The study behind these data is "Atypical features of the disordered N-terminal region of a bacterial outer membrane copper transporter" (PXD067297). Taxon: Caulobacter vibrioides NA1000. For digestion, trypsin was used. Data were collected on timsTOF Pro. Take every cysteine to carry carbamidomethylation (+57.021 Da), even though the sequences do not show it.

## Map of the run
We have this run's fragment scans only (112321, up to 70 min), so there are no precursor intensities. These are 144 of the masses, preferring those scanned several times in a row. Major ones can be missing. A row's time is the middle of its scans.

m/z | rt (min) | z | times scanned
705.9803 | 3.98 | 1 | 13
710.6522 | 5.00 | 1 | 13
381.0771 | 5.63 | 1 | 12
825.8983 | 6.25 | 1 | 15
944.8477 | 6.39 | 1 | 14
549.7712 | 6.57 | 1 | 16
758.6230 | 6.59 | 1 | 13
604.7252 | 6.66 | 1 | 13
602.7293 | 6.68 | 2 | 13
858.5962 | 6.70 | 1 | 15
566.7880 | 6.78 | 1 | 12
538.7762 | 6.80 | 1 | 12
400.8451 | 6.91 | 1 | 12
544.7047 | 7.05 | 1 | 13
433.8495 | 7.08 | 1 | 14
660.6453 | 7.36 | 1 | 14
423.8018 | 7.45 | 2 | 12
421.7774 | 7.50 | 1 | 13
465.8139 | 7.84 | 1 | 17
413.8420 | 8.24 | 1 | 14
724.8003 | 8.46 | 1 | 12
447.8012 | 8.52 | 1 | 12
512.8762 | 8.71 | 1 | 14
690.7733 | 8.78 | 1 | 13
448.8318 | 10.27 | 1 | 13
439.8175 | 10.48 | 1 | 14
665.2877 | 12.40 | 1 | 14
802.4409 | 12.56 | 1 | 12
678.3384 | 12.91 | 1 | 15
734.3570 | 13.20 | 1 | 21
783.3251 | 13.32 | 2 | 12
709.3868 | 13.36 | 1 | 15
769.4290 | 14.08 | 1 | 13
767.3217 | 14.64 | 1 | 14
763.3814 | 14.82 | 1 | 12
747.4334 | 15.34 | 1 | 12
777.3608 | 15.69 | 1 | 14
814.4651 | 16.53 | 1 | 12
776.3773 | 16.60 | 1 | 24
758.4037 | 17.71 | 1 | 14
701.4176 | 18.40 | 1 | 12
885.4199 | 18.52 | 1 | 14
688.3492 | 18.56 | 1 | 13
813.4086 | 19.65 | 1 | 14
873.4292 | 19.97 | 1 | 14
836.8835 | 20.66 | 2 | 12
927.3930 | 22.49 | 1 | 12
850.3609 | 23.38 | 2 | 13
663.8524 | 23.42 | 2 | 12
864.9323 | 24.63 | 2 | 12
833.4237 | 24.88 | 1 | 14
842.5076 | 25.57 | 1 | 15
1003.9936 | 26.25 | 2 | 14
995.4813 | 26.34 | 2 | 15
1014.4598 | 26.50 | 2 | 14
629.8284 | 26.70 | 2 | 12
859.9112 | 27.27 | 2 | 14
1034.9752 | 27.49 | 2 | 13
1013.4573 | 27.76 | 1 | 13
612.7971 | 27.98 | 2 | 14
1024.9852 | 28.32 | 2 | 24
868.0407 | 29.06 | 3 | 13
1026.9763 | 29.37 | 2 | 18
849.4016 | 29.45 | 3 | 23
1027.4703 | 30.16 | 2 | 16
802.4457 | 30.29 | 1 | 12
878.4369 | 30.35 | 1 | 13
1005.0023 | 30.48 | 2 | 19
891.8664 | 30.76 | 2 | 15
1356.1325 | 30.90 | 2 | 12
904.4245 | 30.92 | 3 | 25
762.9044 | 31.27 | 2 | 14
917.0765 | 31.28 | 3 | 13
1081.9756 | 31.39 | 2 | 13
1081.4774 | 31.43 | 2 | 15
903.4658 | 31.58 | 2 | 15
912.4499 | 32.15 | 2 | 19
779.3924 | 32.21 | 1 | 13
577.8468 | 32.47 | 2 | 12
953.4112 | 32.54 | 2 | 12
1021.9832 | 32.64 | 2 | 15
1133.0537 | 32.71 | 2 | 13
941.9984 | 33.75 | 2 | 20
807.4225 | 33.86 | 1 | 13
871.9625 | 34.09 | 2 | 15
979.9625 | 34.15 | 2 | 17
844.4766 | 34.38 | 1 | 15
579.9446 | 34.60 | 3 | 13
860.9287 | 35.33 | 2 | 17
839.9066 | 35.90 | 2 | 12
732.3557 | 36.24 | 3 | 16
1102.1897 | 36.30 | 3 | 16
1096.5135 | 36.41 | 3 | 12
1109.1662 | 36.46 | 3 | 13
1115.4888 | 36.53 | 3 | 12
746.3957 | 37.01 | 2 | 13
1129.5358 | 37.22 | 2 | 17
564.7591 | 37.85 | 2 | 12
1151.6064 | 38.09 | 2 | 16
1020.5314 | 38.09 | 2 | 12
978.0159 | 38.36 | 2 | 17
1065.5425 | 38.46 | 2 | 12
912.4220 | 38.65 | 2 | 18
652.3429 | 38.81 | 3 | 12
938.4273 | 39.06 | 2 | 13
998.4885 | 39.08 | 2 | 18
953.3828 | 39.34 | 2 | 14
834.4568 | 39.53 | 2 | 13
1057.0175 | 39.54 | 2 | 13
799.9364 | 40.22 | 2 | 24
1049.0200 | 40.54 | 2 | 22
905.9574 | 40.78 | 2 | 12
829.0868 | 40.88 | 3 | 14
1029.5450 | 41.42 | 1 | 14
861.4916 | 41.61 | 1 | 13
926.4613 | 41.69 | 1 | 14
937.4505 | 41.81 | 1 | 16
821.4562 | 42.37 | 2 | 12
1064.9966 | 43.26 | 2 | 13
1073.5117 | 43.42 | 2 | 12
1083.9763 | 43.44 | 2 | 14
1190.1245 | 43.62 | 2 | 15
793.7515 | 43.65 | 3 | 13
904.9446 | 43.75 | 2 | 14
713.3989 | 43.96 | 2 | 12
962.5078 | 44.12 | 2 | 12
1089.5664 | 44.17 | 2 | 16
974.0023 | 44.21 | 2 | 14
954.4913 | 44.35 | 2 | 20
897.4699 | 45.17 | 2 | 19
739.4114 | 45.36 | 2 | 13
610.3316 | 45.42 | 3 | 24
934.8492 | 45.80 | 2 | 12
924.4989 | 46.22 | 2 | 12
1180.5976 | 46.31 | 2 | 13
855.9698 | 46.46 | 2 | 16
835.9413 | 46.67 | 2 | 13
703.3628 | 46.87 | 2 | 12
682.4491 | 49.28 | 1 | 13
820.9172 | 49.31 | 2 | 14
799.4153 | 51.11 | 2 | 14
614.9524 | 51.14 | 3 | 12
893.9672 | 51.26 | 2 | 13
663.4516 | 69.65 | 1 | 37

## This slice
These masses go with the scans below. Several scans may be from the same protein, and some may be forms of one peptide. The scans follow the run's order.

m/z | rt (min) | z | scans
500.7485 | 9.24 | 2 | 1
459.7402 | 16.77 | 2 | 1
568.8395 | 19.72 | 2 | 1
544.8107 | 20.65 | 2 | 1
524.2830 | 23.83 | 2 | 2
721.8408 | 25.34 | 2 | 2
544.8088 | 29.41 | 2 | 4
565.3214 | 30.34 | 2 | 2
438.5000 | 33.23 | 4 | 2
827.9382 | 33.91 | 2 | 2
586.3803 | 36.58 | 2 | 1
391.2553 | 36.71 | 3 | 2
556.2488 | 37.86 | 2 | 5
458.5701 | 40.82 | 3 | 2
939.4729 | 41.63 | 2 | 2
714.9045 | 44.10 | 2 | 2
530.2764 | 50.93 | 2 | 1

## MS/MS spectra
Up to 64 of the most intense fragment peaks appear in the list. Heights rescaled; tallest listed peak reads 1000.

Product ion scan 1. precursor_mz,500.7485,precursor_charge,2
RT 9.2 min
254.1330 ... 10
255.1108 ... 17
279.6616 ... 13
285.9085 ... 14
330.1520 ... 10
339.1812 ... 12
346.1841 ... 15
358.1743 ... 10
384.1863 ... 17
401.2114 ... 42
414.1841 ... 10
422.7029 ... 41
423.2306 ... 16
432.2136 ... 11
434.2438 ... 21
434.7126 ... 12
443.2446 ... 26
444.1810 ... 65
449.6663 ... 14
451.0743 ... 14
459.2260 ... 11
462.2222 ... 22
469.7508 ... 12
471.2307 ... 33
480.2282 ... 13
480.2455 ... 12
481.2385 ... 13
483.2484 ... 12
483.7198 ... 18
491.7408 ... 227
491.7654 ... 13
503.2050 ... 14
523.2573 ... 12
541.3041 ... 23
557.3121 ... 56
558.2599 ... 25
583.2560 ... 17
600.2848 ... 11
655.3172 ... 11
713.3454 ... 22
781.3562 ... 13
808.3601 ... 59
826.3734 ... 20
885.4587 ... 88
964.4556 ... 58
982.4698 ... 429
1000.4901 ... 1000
Assignment: DRGDRPER 95%
Peak identities: 384.1863 = y3-NH3; 401.2114 = y3; 444.1810 = b4; 491.7408 = p-H2O 2+; 557.3121 = y4; 583.2560 = b5-NH3; 600.2848 = b5; 655.3172 = y5-NH3; 808.3601 = b7-H2O; 826.3734 = b7; 885.4587 = y7; 1000.4901 = p

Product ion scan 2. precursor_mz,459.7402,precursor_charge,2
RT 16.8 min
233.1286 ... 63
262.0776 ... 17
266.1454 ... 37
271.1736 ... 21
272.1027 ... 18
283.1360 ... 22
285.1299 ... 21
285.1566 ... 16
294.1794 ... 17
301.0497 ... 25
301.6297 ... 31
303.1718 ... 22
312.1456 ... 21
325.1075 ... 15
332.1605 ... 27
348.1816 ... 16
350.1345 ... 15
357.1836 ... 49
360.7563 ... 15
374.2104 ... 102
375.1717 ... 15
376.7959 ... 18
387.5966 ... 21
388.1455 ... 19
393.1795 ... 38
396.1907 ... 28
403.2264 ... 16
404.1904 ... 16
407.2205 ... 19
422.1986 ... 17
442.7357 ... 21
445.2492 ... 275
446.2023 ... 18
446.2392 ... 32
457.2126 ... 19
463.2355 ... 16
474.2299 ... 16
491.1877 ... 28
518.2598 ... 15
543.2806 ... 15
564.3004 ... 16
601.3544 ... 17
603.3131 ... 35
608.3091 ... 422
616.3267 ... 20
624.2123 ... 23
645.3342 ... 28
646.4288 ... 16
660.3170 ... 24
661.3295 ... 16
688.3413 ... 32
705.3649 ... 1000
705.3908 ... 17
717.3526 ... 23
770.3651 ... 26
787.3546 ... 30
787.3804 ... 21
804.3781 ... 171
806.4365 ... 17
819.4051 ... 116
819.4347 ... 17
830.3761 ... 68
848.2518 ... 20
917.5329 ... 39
Assignment: VNPYAAGAR 99%
Peak identities: 303.1718 = y3; 357.1836 = y4-NH3; 374.2104 = y4; 445.2492 = y5; 446.2023 = int. NPYA; 457.2126 = b4-NH3; 474.2299 = b4; 608.3091 = y6; 688.3413 = y7-NH3; 705.3649 = y7; 819.4051 = y8

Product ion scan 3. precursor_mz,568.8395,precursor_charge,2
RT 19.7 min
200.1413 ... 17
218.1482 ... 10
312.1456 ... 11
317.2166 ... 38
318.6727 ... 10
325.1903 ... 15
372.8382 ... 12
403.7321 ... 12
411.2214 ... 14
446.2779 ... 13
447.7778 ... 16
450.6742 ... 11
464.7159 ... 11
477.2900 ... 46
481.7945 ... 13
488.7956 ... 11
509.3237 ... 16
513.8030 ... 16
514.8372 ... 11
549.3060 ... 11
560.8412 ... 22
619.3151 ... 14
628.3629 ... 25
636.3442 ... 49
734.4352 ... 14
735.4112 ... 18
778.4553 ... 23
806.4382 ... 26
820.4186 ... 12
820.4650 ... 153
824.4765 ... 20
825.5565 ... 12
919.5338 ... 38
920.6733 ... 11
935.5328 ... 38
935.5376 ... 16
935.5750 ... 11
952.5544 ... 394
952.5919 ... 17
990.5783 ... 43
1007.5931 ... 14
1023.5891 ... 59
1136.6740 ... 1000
Assignment: LAPARPVDVAK 99%
Peak identities: 218.1482 = y2; 317.2166 = y3; 411.2214 = int. PVDV; 509.3237 = b5; 628.3629 = y6; 636.3442 = int. PARPVD; 820.4650 = b8; 919.5338 = b9; 935.5328 = y9-NH3; 952.5544 = y9; 990.5783 = b10; 1023.5891 = y10; 1136.6740 = p

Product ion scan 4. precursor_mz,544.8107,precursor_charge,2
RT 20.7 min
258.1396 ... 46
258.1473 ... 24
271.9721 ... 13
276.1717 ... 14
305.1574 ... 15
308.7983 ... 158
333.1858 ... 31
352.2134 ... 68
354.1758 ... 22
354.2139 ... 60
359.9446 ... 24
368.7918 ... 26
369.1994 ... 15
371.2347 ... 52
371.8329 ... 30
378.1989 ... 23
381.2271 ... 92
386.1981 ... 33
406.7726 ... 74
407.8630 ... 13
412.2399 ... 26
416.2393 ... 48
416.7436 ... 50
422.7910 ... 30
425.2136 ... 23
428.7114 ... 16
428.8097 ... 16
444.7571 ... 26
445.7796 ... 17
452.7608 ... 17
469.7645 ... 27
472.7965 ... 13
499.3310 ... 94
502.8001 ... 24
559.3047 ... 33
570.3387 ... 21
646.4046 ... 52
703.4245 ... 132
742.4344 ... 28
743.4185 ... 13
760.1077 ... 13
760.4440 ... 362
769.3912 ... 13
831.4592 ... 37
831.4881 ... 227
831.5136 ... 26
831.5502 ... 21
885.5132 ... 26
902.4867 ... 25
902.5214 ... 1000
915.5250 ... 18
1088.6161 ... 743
Assignment: SVAAGGFKPVR 99%
Peak identities: 258.1473 = b3; 276.1717 = int. FK; 352.2134 = y6 2+; 354.2139 = y3-NH3; 371.2347 = y3; 386.1981 = b5; 416.2393 = y8 2+; 416.7436 = y8 2+ 13C; 425.2136 = b6-H2O; 499.3310 = y4; 646.4046 = y5; 703.4245 = y6; 743.4185 = y7-NH3; 760.4440 = y7; 831.4881 = y8; 902.5214 = y9; 1088.6161 = p

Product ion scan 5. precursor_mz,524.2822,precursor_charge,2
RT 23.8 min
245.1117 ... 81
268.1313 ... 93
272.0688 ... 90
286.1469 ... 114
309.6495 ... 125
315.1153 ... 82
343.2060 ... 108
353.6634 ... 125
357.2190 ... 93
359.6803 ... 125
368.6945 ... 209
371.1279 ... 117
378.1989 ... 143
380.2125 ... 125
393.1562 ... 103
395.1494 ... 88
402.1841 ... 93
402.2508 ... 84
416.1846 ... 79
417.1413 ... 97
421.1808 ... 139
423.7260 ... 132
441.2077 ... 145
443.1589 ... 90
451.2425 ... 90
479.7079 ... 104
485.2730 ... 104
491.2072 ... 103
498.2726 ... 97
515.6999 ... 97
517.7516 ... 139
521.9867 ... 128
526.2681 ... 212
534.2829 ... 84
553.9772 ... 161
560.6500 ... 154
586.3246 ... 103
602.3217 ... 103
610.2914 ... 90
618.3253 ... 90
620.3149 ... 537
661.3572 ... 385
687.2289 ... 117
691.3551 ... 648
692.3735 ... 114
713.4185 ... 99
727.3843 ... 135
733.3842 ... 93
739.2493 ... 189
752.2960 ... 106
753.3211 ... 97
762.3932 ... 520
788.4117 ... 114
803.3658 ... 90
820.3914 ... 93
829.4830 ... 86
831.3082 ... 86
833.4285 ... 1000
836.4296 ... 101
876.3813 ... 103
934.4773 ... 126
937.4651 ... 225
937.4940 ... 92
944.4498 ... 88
Assignment: LTAAASMVGAR 99%
Peak identities: 620.3149 = y6; 691.3551 = y7; 727.3843 = b8-H2O; 762.3932 = y8; 833.4285 = y9; 934.4773 = y10

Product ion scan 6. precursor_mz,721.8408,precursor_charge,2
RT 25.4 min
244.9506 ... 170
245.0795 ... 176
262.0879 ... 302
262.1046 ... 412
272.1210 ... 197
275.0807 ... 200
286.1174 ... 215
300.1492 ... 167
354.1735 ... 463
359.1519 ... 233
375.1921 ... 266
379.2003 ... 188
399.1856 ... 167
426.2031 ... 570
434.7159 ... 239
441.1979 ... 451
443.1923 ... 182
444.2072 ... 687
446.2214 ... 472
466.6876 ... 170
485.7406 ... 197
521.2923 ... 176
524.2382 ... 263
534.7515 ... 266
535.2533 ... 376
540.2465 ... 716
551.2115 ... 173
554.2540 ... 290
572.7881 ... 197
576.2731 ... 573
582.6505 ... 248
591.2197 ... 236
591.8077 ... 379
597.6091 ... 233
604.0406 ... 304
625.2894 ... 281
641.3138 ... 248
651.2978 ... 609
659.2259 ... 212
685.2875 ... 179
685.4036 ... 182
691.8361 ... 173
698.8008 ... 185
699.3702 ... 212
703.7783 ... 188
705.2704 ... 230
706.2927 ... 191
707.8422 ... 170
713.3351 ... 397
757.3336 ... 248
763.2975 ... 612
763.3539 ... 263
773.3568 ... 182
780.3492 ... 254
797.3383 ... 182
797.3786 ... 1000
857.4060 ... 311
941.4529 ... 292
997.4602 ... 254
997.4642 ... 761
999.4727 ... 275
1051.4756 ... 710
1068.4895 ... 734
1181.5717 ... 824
Assignment: QDISPQQAEALNE 80%; or another sequence or form 20%
Peak identities: 245.0795 = y2-NH3; 262.1046 = y2; 375.1921 = y3; 426.2031 = b4-H2O; 444.2072 = b4; 446.2214 = y4; 524.2382 = b5-NH3; 554.2540 = int. PQQAE; 625.2894 = int. PQQAEA; 651.2978 = b6-H2O; 713.3351 = p-NH3 2+; 757.3336 = y7-NH3; 780.3492 = b7-NH3; 797.3786 = b7; 997.4602 = b9; 999.4727 = y9; 1051.4756 = b10-NH3; 1068.4895 = b10; 1181.5717 = b11

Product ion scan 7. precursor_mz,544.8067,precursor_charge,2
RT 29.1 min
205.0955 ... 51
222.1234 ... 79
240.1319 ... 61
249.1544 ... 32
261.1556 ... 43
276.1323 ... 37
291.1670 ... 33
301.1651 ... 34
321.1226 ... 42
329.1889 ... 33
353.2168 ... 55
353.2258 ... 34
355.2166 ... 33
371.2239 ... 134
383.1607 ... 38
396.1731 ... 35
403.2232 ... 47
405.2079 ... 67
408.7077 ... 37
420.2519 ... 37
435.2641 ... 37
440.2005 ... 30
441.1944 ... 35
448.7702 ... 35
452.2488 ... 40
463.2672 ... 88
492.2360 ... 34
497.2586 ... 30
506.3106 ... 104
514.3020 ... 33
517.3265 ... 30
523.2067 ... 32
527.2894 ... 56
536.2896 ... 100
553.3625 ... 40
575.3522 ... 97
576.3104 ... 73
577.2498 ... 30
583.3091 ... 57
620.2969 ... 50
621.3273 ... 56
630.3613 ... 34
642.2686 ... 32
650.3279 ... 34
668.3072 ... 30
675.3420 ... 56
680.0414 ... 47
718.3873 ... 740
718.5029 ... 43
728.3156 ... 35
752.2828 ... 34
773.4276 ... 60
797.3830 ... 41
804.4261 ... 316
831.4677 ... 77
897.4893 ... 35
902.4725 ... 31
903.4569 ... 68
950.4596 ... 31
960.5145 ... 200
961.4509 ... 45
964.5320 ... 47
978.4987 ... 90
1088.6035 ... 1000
Assignment: KELPDAFLR 99%
Peak identities: 240.1319 = b2-H2O; 353.2168 = b3-H2O; 371.2239 = b3; 435.2641 = y3; 506.3106 = y4; 536.2896 = p-NH3 2+; 583.3091 = b5; 621.3273 = y5; 718.3873 = y6; 831.4677 = y7; 897.4893 = b8-NH3; 960.5145 = y8; 1088.6035 = p

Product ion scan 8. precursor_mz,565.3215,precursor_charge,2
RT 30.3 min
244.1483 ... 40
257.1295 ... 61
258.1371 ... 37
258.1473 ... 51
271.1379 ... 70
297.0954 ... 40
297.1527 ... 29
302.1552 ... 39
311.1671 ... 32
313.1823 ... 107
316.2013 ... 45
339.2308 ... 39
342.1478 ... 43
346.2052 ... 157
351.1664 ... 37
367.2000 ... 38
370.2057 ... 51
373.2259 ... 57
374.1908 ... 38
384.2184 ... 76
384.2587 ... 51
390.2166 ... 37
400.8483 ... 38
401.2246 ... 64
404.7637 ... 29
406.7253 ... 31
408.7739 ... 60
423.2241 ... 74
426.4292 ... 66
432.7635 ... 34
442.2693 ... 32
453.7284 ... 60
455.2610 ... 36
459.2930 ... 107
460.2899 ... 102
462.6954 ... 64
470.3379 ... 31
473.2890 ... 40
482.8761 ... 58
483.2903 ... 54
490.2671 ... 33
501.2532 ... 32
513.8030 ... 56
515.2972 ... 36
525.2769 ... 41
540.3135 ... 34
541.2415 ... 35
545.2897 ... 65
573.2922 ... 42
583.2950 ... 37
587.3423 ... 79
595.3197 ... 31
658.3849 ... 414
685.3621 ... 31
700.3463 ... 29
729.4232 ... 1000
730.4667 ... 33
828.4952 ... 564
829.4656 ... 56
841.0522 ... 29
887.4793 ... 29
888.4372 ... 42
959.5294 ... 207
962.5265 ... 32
Assignment: GLMVAAQIAQK 99%
Peak identities: 258.1473 = y2-NH3; 271.1379 = int. AAQ; 302.1552 = b3; 346.2052 = y3; 370.2057 = int. VAAQ; 373.2259 = a4; 401.2246 = b4; 442.2693 = y4-NH3; 459.2930 = y4; 525.2769 = b6-H2O; 587.3423 = y5; 658.3849 = y6; 729.4232 = y7; 828.4952 = y8; 959.5294 = y9

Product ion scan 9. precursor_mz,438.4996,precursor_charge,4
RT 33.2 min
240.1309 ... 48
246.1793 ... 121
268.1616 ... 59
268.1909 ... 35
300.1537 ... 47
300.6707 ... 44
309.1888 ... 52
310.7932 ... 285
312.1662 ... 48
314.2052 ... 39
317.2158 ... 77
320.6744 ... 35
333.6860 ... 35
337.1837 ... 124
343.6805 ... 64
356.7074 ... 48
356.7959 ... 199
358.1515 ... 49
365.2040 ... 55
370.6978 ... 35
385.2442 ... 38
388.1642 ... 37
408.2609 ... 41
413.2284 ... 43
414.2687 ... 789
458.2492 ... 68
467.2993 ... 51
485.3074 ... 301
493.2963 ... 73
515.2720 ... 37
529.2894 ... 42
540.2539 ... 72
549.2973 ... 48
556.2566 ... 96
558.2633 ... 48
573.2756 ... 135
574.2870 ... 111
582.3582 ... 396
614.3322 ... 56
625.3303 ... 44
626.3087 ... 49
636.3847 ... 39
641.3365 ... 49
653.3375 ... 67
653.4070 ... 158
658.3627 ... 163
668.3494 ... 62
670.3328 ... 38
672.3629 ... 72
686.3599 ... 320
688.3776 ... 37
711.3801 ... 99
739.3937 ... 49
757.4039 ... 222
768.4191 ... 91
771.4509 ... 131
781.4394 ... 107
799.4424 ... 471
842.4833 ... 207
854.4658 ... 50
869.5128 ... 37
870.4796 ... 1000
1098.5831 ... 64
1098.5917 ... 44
Assignment: KGHYSLLAIDAPAPAVK 99%
Peak identities: 240.1309 = int. APA; 246.1793 = y2; 300.1537 = int. AID; 314.2052 = int. SLL; 317.2158 = y3; 337.1837 = int. APAP; 343.6805 = b6 2+; 358.1515 = int. GHY; 385.2442 = int. SLLA; 414.2687 = y4; 485.3074 = y5; 556.2566 = b5-NH3; 573.2756 = b5; 582.3582 = y6; 625.3303 = b12-NH3 2+; 658.3627 = a6; 668.3494 = b6-H2O; 686.3599 = b6; 768.4191 = y8; 771.4509 = a7; 781.4394 = b7-H2O; 799.4424 = b7; 842.4833 = a8; 870.4796 = b8; 1098.5917 = b10

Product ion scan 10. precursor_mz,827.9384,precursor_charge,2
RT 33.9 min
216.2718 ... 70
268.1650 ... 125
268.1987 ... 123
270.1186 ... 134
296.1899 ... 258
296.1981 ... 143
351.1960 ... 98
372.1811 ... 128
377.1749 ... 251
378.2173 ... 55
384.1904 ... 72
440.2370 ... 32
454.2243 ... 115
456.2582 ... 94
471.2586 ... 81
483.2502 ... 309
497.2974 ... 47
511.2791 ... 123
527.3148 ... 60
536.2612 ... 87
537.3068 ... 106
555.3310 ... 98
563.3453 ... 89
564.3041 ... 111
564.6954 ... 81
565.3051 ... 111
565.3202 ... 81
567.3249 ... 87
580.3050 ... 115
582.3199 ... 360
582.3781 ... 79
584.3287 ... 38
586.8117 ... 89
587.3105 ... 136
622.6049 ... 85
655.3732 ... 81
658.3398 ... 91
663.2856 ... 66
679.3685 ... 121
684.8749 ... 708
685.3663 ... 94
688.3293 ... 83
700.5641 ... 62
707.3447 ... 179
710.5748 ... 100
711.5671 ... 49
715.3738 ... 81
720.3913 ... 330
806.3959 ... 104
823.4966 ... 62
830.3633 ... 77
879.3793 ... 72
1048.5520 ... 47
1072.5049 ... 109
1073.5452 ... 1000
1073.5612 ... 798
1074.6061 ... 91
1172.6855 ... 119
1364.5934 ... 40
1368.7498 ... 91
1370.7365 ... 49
Assignment: SQAPVVPGLVTAGTDSR 99%
Peak identities: 268.1650 = int. APV; 377.1749 = y3; 384.1904 = b4; 483.2502 = b5; 564.3041 = b6-H2O; 565.3051 = b6-NH3; 582.3199 = b6; 586.8117 = y12 2+; 679.3685 = b7; 684.8749 = y14 2+; 707.3447 = y7; 720.3913 = y15 2+; 806.3959 = y8; 1073.5612 = y11; 1368.7498 = y14

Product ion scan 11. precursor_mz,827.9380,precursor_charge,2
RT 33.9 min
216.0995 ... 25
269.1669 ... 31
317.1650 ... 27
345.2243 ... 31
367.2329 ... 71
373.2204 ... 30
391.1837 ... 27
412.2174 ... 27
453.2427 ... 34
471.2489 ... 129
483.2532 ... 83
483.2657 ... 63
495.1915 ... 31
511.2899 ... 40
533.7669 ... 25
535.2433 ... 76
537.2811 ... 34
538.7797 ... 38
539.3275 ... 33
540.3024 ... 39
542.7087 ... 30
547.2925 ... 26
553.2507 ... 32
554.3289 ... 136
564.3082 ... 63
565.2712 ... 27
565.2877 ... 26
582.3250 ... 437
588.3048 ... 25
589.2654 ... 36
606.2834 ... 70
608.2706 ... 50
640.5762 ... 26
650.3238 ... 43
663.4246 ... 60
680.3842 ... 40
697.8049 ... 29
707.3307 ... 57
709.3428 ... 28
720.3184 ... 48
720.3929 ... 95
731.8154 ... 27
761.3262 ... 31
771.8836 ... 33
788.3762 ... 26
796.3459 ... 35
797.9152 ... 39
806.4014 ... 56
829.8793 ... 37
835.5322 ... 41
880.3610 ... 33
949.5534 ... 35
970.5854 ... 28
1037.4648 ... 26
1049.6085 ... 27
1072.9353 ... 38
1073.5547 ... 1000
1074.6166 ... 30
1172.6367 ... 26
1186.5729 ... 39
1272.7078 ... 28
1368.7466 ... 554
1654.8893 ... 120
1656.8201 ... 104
Same precursor as scan 10 and at about the same time. The peaks in common include scan 10's b5, b6, y7, y8, y11, y14 and y15 2+.
Assignment: SQAPVVPGLVTAGTDSR 99%
Peak identities: 216.0995 = b2; 367.2329 = int. APVV; 483.2532 = b5; 535.2433 = y5; 537.2811 = y11 2+; 554.3289 = a6; 564.3082 = b6-H2O; 565.2877 = b6-NH3; 582.3250 = b6; 589.2654 = y6-NH3; 606.2834 = y6; 707.3307 = y7; 720.3929 = y15 2+; 788.3762 = y8-H2O; 806.4014 = y8; 1049.6085 = b11; 1073.5547 = y11; 1172.6367 = y12; 1368.7466 = y14

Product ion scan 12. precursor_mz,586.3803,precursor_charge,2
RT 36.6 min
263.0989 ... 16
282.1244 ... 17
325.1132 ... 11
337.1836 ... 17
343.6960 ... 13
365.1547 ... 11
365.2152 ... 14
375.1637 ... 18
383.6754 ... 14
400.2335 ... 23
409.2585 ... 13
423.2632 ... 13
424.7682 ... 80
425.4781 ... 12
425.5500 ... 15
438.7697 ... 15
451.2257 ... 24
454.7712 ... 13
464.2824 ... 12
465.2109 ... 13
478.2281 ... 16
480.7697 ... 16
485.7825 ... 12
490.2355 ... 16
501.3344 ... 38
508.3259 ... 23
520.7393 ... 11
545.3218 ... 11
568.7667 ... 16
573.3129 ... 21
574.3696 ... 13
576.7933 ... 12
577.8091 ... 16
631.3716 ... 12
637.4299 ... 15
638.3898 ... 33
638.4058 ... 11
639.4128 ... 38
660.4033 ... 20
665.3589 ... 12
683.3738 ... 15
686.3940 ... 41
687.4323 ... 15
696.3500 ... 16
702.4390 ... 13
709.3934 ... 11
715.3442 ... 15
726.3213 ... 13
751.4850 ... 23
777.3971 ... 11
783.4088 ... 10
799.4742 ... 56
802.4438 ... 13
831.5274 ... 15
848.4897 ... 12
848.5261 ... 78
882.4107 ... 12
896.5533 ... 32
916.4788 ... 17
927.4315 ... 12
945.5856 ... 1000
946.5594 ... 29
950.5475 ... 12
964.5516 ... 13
Assignment: LIPPLHGALLK 95%
Peak identities: 424.7682 = y8 2+; 501.3344 = y5; 573.3129 = int. PPLHGA; 638.4058 = y6; 751.4850 = y7; 799.4742 = b8; 848.5261 = y8; 945.5856 = y9

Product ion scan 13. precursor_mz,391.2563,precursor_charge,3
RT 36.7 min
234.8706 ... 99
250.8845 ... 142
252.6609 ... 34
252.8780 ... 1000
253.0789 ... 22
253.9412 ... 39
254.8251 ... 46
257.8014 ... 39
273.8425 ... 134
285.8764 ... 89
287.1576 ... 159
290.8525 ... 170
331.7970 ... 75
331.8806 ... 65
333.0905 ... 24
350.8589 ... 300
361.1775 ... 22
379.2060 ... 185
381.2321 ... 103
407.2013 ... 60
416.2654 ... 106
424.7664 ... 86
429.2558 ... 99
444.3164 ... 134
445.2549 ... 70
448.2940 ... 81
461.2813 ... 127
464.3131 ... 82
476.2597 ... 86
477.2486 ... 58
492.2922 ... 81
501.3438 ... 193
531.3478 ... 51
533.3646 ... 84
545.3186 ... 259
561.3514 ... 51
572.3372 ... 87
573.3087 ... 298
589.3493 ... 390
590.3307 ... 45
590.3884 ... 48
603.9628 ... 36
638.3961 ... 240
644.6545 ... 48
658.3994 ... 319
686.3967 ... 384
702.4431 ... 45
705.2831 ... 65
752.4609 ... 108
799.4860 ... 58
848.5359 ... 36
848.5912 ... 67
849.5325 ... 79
The same neutral mass as scan 12, in a different charge state and at about the same time. The peaks in common include scan 12's b8, y5, y6, y8 and y8 2+.
Assignment: LIPPLHGALLK 90%
Peak identities: 416.2654 = y8-NH3 2+; 424.7664 = y8 2+; 444.3164 = y4; 501.3438 = y5; 638.3961 = y6; 799.4860 = b8; 848.5359 = y8

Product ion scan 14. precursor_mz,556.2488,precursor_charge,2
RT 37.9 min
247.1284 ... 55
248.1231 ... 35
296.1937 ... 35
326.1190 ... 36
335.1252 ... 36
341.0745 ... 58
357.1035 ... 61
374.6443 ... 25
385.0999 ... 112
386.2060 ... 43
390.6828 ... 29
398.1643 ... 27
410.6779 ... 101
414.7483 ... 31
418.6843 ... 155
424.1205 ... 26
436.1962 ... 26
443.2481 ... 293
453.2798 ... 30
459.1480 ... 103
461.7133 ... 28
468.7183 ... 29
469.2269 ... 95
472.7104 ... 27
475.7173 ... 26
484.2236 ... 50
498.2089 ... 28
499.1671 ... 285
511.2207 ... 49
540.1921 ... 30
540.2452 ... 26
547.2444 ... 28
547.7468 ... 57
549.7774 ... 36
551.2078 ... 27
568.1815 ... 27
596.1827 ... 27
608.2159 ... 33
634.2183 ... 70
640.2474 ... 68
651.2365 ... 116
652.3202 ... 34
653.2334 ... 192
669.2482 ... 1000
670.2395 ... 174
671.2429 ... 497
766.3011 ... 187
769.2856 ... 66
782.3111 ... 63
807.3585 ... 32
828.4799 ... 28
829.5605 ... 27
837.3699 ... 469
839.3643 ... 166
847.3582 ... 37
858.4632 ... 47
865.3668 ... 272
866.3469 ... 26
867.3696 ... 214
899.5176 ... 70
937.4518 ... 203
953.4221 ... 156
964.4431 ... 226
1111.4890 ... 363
Assignment: no confident match

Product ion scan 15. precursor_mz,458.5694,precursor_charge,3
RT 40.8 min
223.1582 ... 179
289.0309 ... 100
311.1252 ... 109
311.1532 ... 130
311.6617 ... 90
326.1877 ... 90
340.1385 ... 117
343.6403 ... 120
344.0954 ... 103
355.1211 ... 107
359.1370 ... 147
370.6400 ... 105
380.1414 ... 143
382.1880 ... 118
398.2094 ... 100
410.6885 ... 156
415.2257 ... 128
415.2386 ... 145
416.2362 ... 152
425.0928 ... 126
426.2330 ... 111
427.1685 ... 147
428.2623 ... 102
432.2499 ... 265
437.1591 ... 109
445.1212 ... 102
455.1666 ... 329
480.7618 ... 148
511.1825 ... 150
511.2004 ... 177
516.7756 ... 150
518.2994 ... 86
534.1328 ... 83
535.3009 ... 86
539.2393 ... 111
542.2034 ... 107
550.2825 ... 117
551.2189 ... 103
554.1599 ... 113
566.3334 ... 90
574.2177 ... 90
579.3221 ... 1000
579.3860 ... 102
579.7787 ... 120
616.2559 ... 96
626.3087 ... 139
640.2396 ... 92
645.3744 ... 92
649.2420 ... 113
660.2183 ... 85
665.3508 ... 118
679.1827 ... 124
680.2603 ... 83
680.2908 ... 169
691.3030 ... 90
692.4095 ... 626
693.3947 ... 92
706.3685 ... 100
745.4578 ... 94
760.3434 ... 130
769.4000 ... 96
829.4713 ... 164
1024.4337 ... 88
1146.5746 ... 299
Assignment: NIDAMHLFGVTR 99%
Peak identities: 415.2257 = y4-NH3; 415.2386 = y7 2+; 480.7618 = y8 2+; 579.3221 = y5; 692.4095 = y6; 829.4713 = y7; 1146.5746 = y10

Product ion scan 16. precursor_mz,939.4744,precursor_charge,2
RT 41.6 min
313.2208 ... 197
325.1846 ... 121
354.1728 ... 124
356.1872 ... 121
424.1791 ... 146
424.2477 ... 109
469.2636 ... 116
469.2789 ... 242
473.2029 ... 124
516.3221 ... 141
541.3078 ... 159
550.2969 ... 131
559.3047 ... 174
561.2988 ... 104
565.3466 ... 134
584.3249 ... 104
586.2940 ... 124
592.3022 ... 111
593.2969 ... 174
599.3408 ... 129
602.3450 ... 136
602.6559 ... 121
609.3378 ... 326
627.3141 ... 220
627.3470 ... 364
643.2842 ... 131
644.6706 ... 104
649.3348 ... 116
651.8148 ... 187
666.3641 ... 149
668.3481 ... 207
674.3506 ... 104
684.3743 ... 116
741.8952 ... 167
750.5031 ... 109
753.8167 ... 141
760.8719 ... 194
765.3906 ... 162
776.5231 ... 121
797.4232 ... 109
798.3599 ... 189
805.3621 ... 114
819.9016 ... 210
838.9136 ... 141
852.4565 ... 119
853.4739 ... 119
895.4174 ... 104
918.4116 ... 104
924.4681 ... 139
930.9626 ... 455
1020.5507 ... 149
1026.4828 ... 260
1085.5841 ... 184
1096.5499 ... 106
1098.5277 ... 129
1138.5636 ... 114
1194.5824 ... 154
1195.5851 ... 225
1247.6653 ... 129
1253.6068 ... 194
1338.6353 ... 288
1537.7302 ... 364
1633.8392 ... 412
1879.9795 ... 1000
Assignment: ALGVQASGPAPADTLFHPE 85%; or another sequence or form 15%
Peak identities: 469.2789 = b5; 609.3378 = b7-H2O; 627.3470 = b7; 666.3641 = b8-H2O; 684.3743 = b8; 852.4565 = b10; 930.9626 = p-NH3 2+; 1020.5507 = b12; 1026.4828 = y9; 1194.5824 = y11; 1195.5851 = y11 13C; 1338.6353 = y13; 1537.7302 = y15; 1633.8392 = b17

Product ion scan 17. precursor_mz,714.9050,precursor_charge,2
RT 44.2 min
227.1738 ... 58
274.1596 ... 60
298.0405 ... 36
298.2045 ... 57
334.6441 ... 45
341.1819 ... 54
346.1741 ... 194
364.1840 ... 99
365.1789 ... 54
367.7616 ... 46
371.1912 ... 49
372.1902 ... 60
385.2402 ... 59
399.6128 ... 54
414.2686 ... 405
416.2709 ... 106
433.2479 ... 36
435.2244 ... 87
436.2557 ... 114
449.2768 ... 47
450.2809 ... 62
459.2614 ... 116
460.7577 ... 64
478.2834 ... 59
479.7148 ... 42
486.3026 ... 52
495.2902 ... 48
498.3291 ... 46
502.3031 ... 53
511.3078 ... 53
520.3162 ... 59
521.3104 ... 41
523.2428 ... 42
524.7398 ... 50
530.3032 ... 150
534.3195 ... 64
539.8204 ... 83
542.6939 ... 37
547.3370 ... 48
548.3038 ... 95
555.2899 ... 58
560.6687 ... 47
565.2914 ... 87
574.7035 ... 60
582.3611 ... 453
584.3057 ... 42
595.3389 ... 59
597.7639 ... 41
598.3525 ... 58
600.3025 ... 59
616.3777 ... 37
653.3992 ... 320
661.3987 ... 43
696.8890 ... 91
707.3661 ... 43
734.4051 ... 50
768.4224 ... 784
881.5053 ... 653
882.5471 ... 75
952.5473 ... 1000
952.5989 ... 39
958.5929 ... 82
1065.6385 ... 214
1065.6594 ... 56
Compared with scan 9, the neutral mass is about 322.17 Da lighter. The peaks in common include scan 9's y4, y6 and y8. Shifted by that mass: scan 9's b6 to 364.1840 (b3 here), b8 to 548.3038 (b5 here).
Assignment: YSLLAIDAPAPAVK 99%
Peak identities: 227.1738 = int. LL; 346.1741 = b3-H2O; 364.1840 = b3; 371.1912 = int. AIDA; 414.2686 = y4; 436.2557 = int. PAPAV; 459.2614 = b4-H2O; 520.3162 = a5; 530.3032 = b5-H2O; 548.3038 = b5; 582.3611 = y6; 653.3992 = y7; 661.3987 = b6; 768.4224 = y8; 881.5053 = y9; 952.5473 = y10; 1065.6385 = y11

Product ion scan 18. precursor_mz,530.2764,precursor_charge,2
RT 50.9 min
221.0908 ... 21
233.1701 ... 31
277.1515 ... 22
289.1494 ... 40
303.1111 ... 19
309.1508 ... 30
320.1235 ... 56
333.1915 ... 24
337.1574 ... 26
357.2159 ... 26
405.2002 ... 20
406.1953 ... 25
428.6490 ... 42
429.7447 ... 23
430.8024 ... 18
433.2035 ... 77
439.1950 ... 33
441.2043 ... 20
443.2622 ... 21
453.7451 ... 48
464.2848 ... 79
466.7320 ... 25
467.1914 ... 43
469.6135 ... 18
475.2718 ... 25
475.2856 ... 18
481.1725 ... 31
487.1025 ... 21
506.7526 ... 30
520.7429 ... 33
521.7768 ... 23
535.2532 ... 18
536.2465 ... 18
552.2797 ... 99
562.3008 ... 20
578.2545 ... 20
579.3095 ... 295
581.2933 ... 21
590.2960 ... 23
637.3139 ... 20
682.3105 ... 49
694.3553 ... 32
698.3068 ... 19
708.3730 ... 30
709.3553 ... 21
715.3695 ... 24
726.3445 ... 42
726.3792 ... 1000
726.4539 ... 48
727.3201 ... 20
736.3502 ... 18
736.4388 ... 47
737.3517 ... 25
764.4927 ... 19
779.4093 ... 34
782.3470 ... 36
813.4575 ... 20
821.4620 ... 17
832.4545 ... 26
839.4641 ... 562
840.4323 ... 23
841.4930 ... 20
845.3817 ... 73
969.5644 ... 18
Assignment: GYLFDGFLK 99%
Peak identities: 221.0908 = b2; 277.1515 = int. YL; 320.1235 = int. FDG; 433.2035 = int. LFDG; 464.2848 = y4; 467.1914 = int. FDGF; 578.2545 = b5-H2O; 579.3095 = y5; 708.3730 = y6-H2O; 709.3553 = y6-NH3; 726.3792 = y6; 782.3470 = b7-H2O; 839.4641 = y7

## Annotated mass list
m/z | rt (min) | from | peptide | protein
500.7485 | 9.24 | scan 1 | DRGDRPER | rpsF
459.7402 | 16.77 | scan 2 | VNPYAAGAR | Zinc-finger protein (A0A0H3CDH3)
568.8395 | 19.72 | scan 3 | LAPARPVDVAK | Carboxypeptidase S (A0A0H3C6J6)
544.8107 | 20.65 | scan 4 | SVAAGGFKPVR | Carboxypeptidase S (A0A0H3C6J6)
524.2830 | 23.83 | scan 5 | LTAAASMVGAR | pdxA
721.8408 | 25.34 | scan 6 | QDISPQQAEALNE (uncertain) | rpsF, if the peptide is right
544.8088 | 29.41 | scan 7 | KELPDAFLR | ATP-dependent protease subunit (A0A0H3C7K1)
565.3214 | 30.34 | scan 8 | GLMVAAQIAQK | Zinc-finger protein (A0A0H3CDH3)
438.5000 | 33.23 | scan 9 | KGHYSLLAIDAPAPAVK | rpsF
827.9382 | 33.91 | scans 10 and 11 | SQAPVVPGLVTAGTDSR | Carboxypeptidase S (A0A0H3C6J6)
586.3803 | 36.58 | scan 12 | LIPPLHGALLK | ATP-dependent protease subunit (A0A0H3C7K1)
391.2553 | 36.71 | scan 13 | LIPPLHGALLK | ATP-dependent protease subunit (A0A0H3C7K1)
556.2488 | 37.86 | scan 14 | unassigned | -
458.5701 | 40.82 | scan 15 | NIDAMHLFGVTR | Methyltransferase (A0A0H3C429)
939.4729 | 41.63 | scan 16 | ALGVQASGPAPADTLFHPE | pdxA
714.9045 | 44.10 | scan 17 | YSLLAIDAPAPAVK | rpsF
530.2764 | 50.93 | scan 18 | GYLFDGFLK | Zinc-finger protein (A0A0H3CDH3)

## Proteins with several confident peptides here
- Scans 1, 9 and 17: 3 peptides of Small ribosomal subunit protein bS6 (rpsF, B8GVN6). These scans cover residues 57-73 and 108-115 of its 126 residues. Scan 6 may belong here too.
- Scans 2, 8 and 18: 3 peptides of Zinc-finger protein (CCNA_03512, A0A0H3CDH3). These scans cover residues 4-12, 21-29 and 101-111 of its 120 residues.
- Scans 3, 4, 10 and 11: 3 peptides of Carboxypeptidase S (CCNA_00773, A0A0H3C6J6). These scans cover residues 42-52, 175-185 and 422-438 of its 492 residues.
- Scans 5 and 16: 2 peptides of 4-hydroxythreonine-4-phosphate dehydrogenase (pdxA, Q9A7N4). These scans cover residues 140-150 and 238-256 of its 333 residues.
- Scans 7, 12 and 13: 2 peptides of ATP-dependent protease subunit (CCNA_01522, A0A0H3C7K1). These scans cover residues 164-172 and 253-263 of its 289 residues.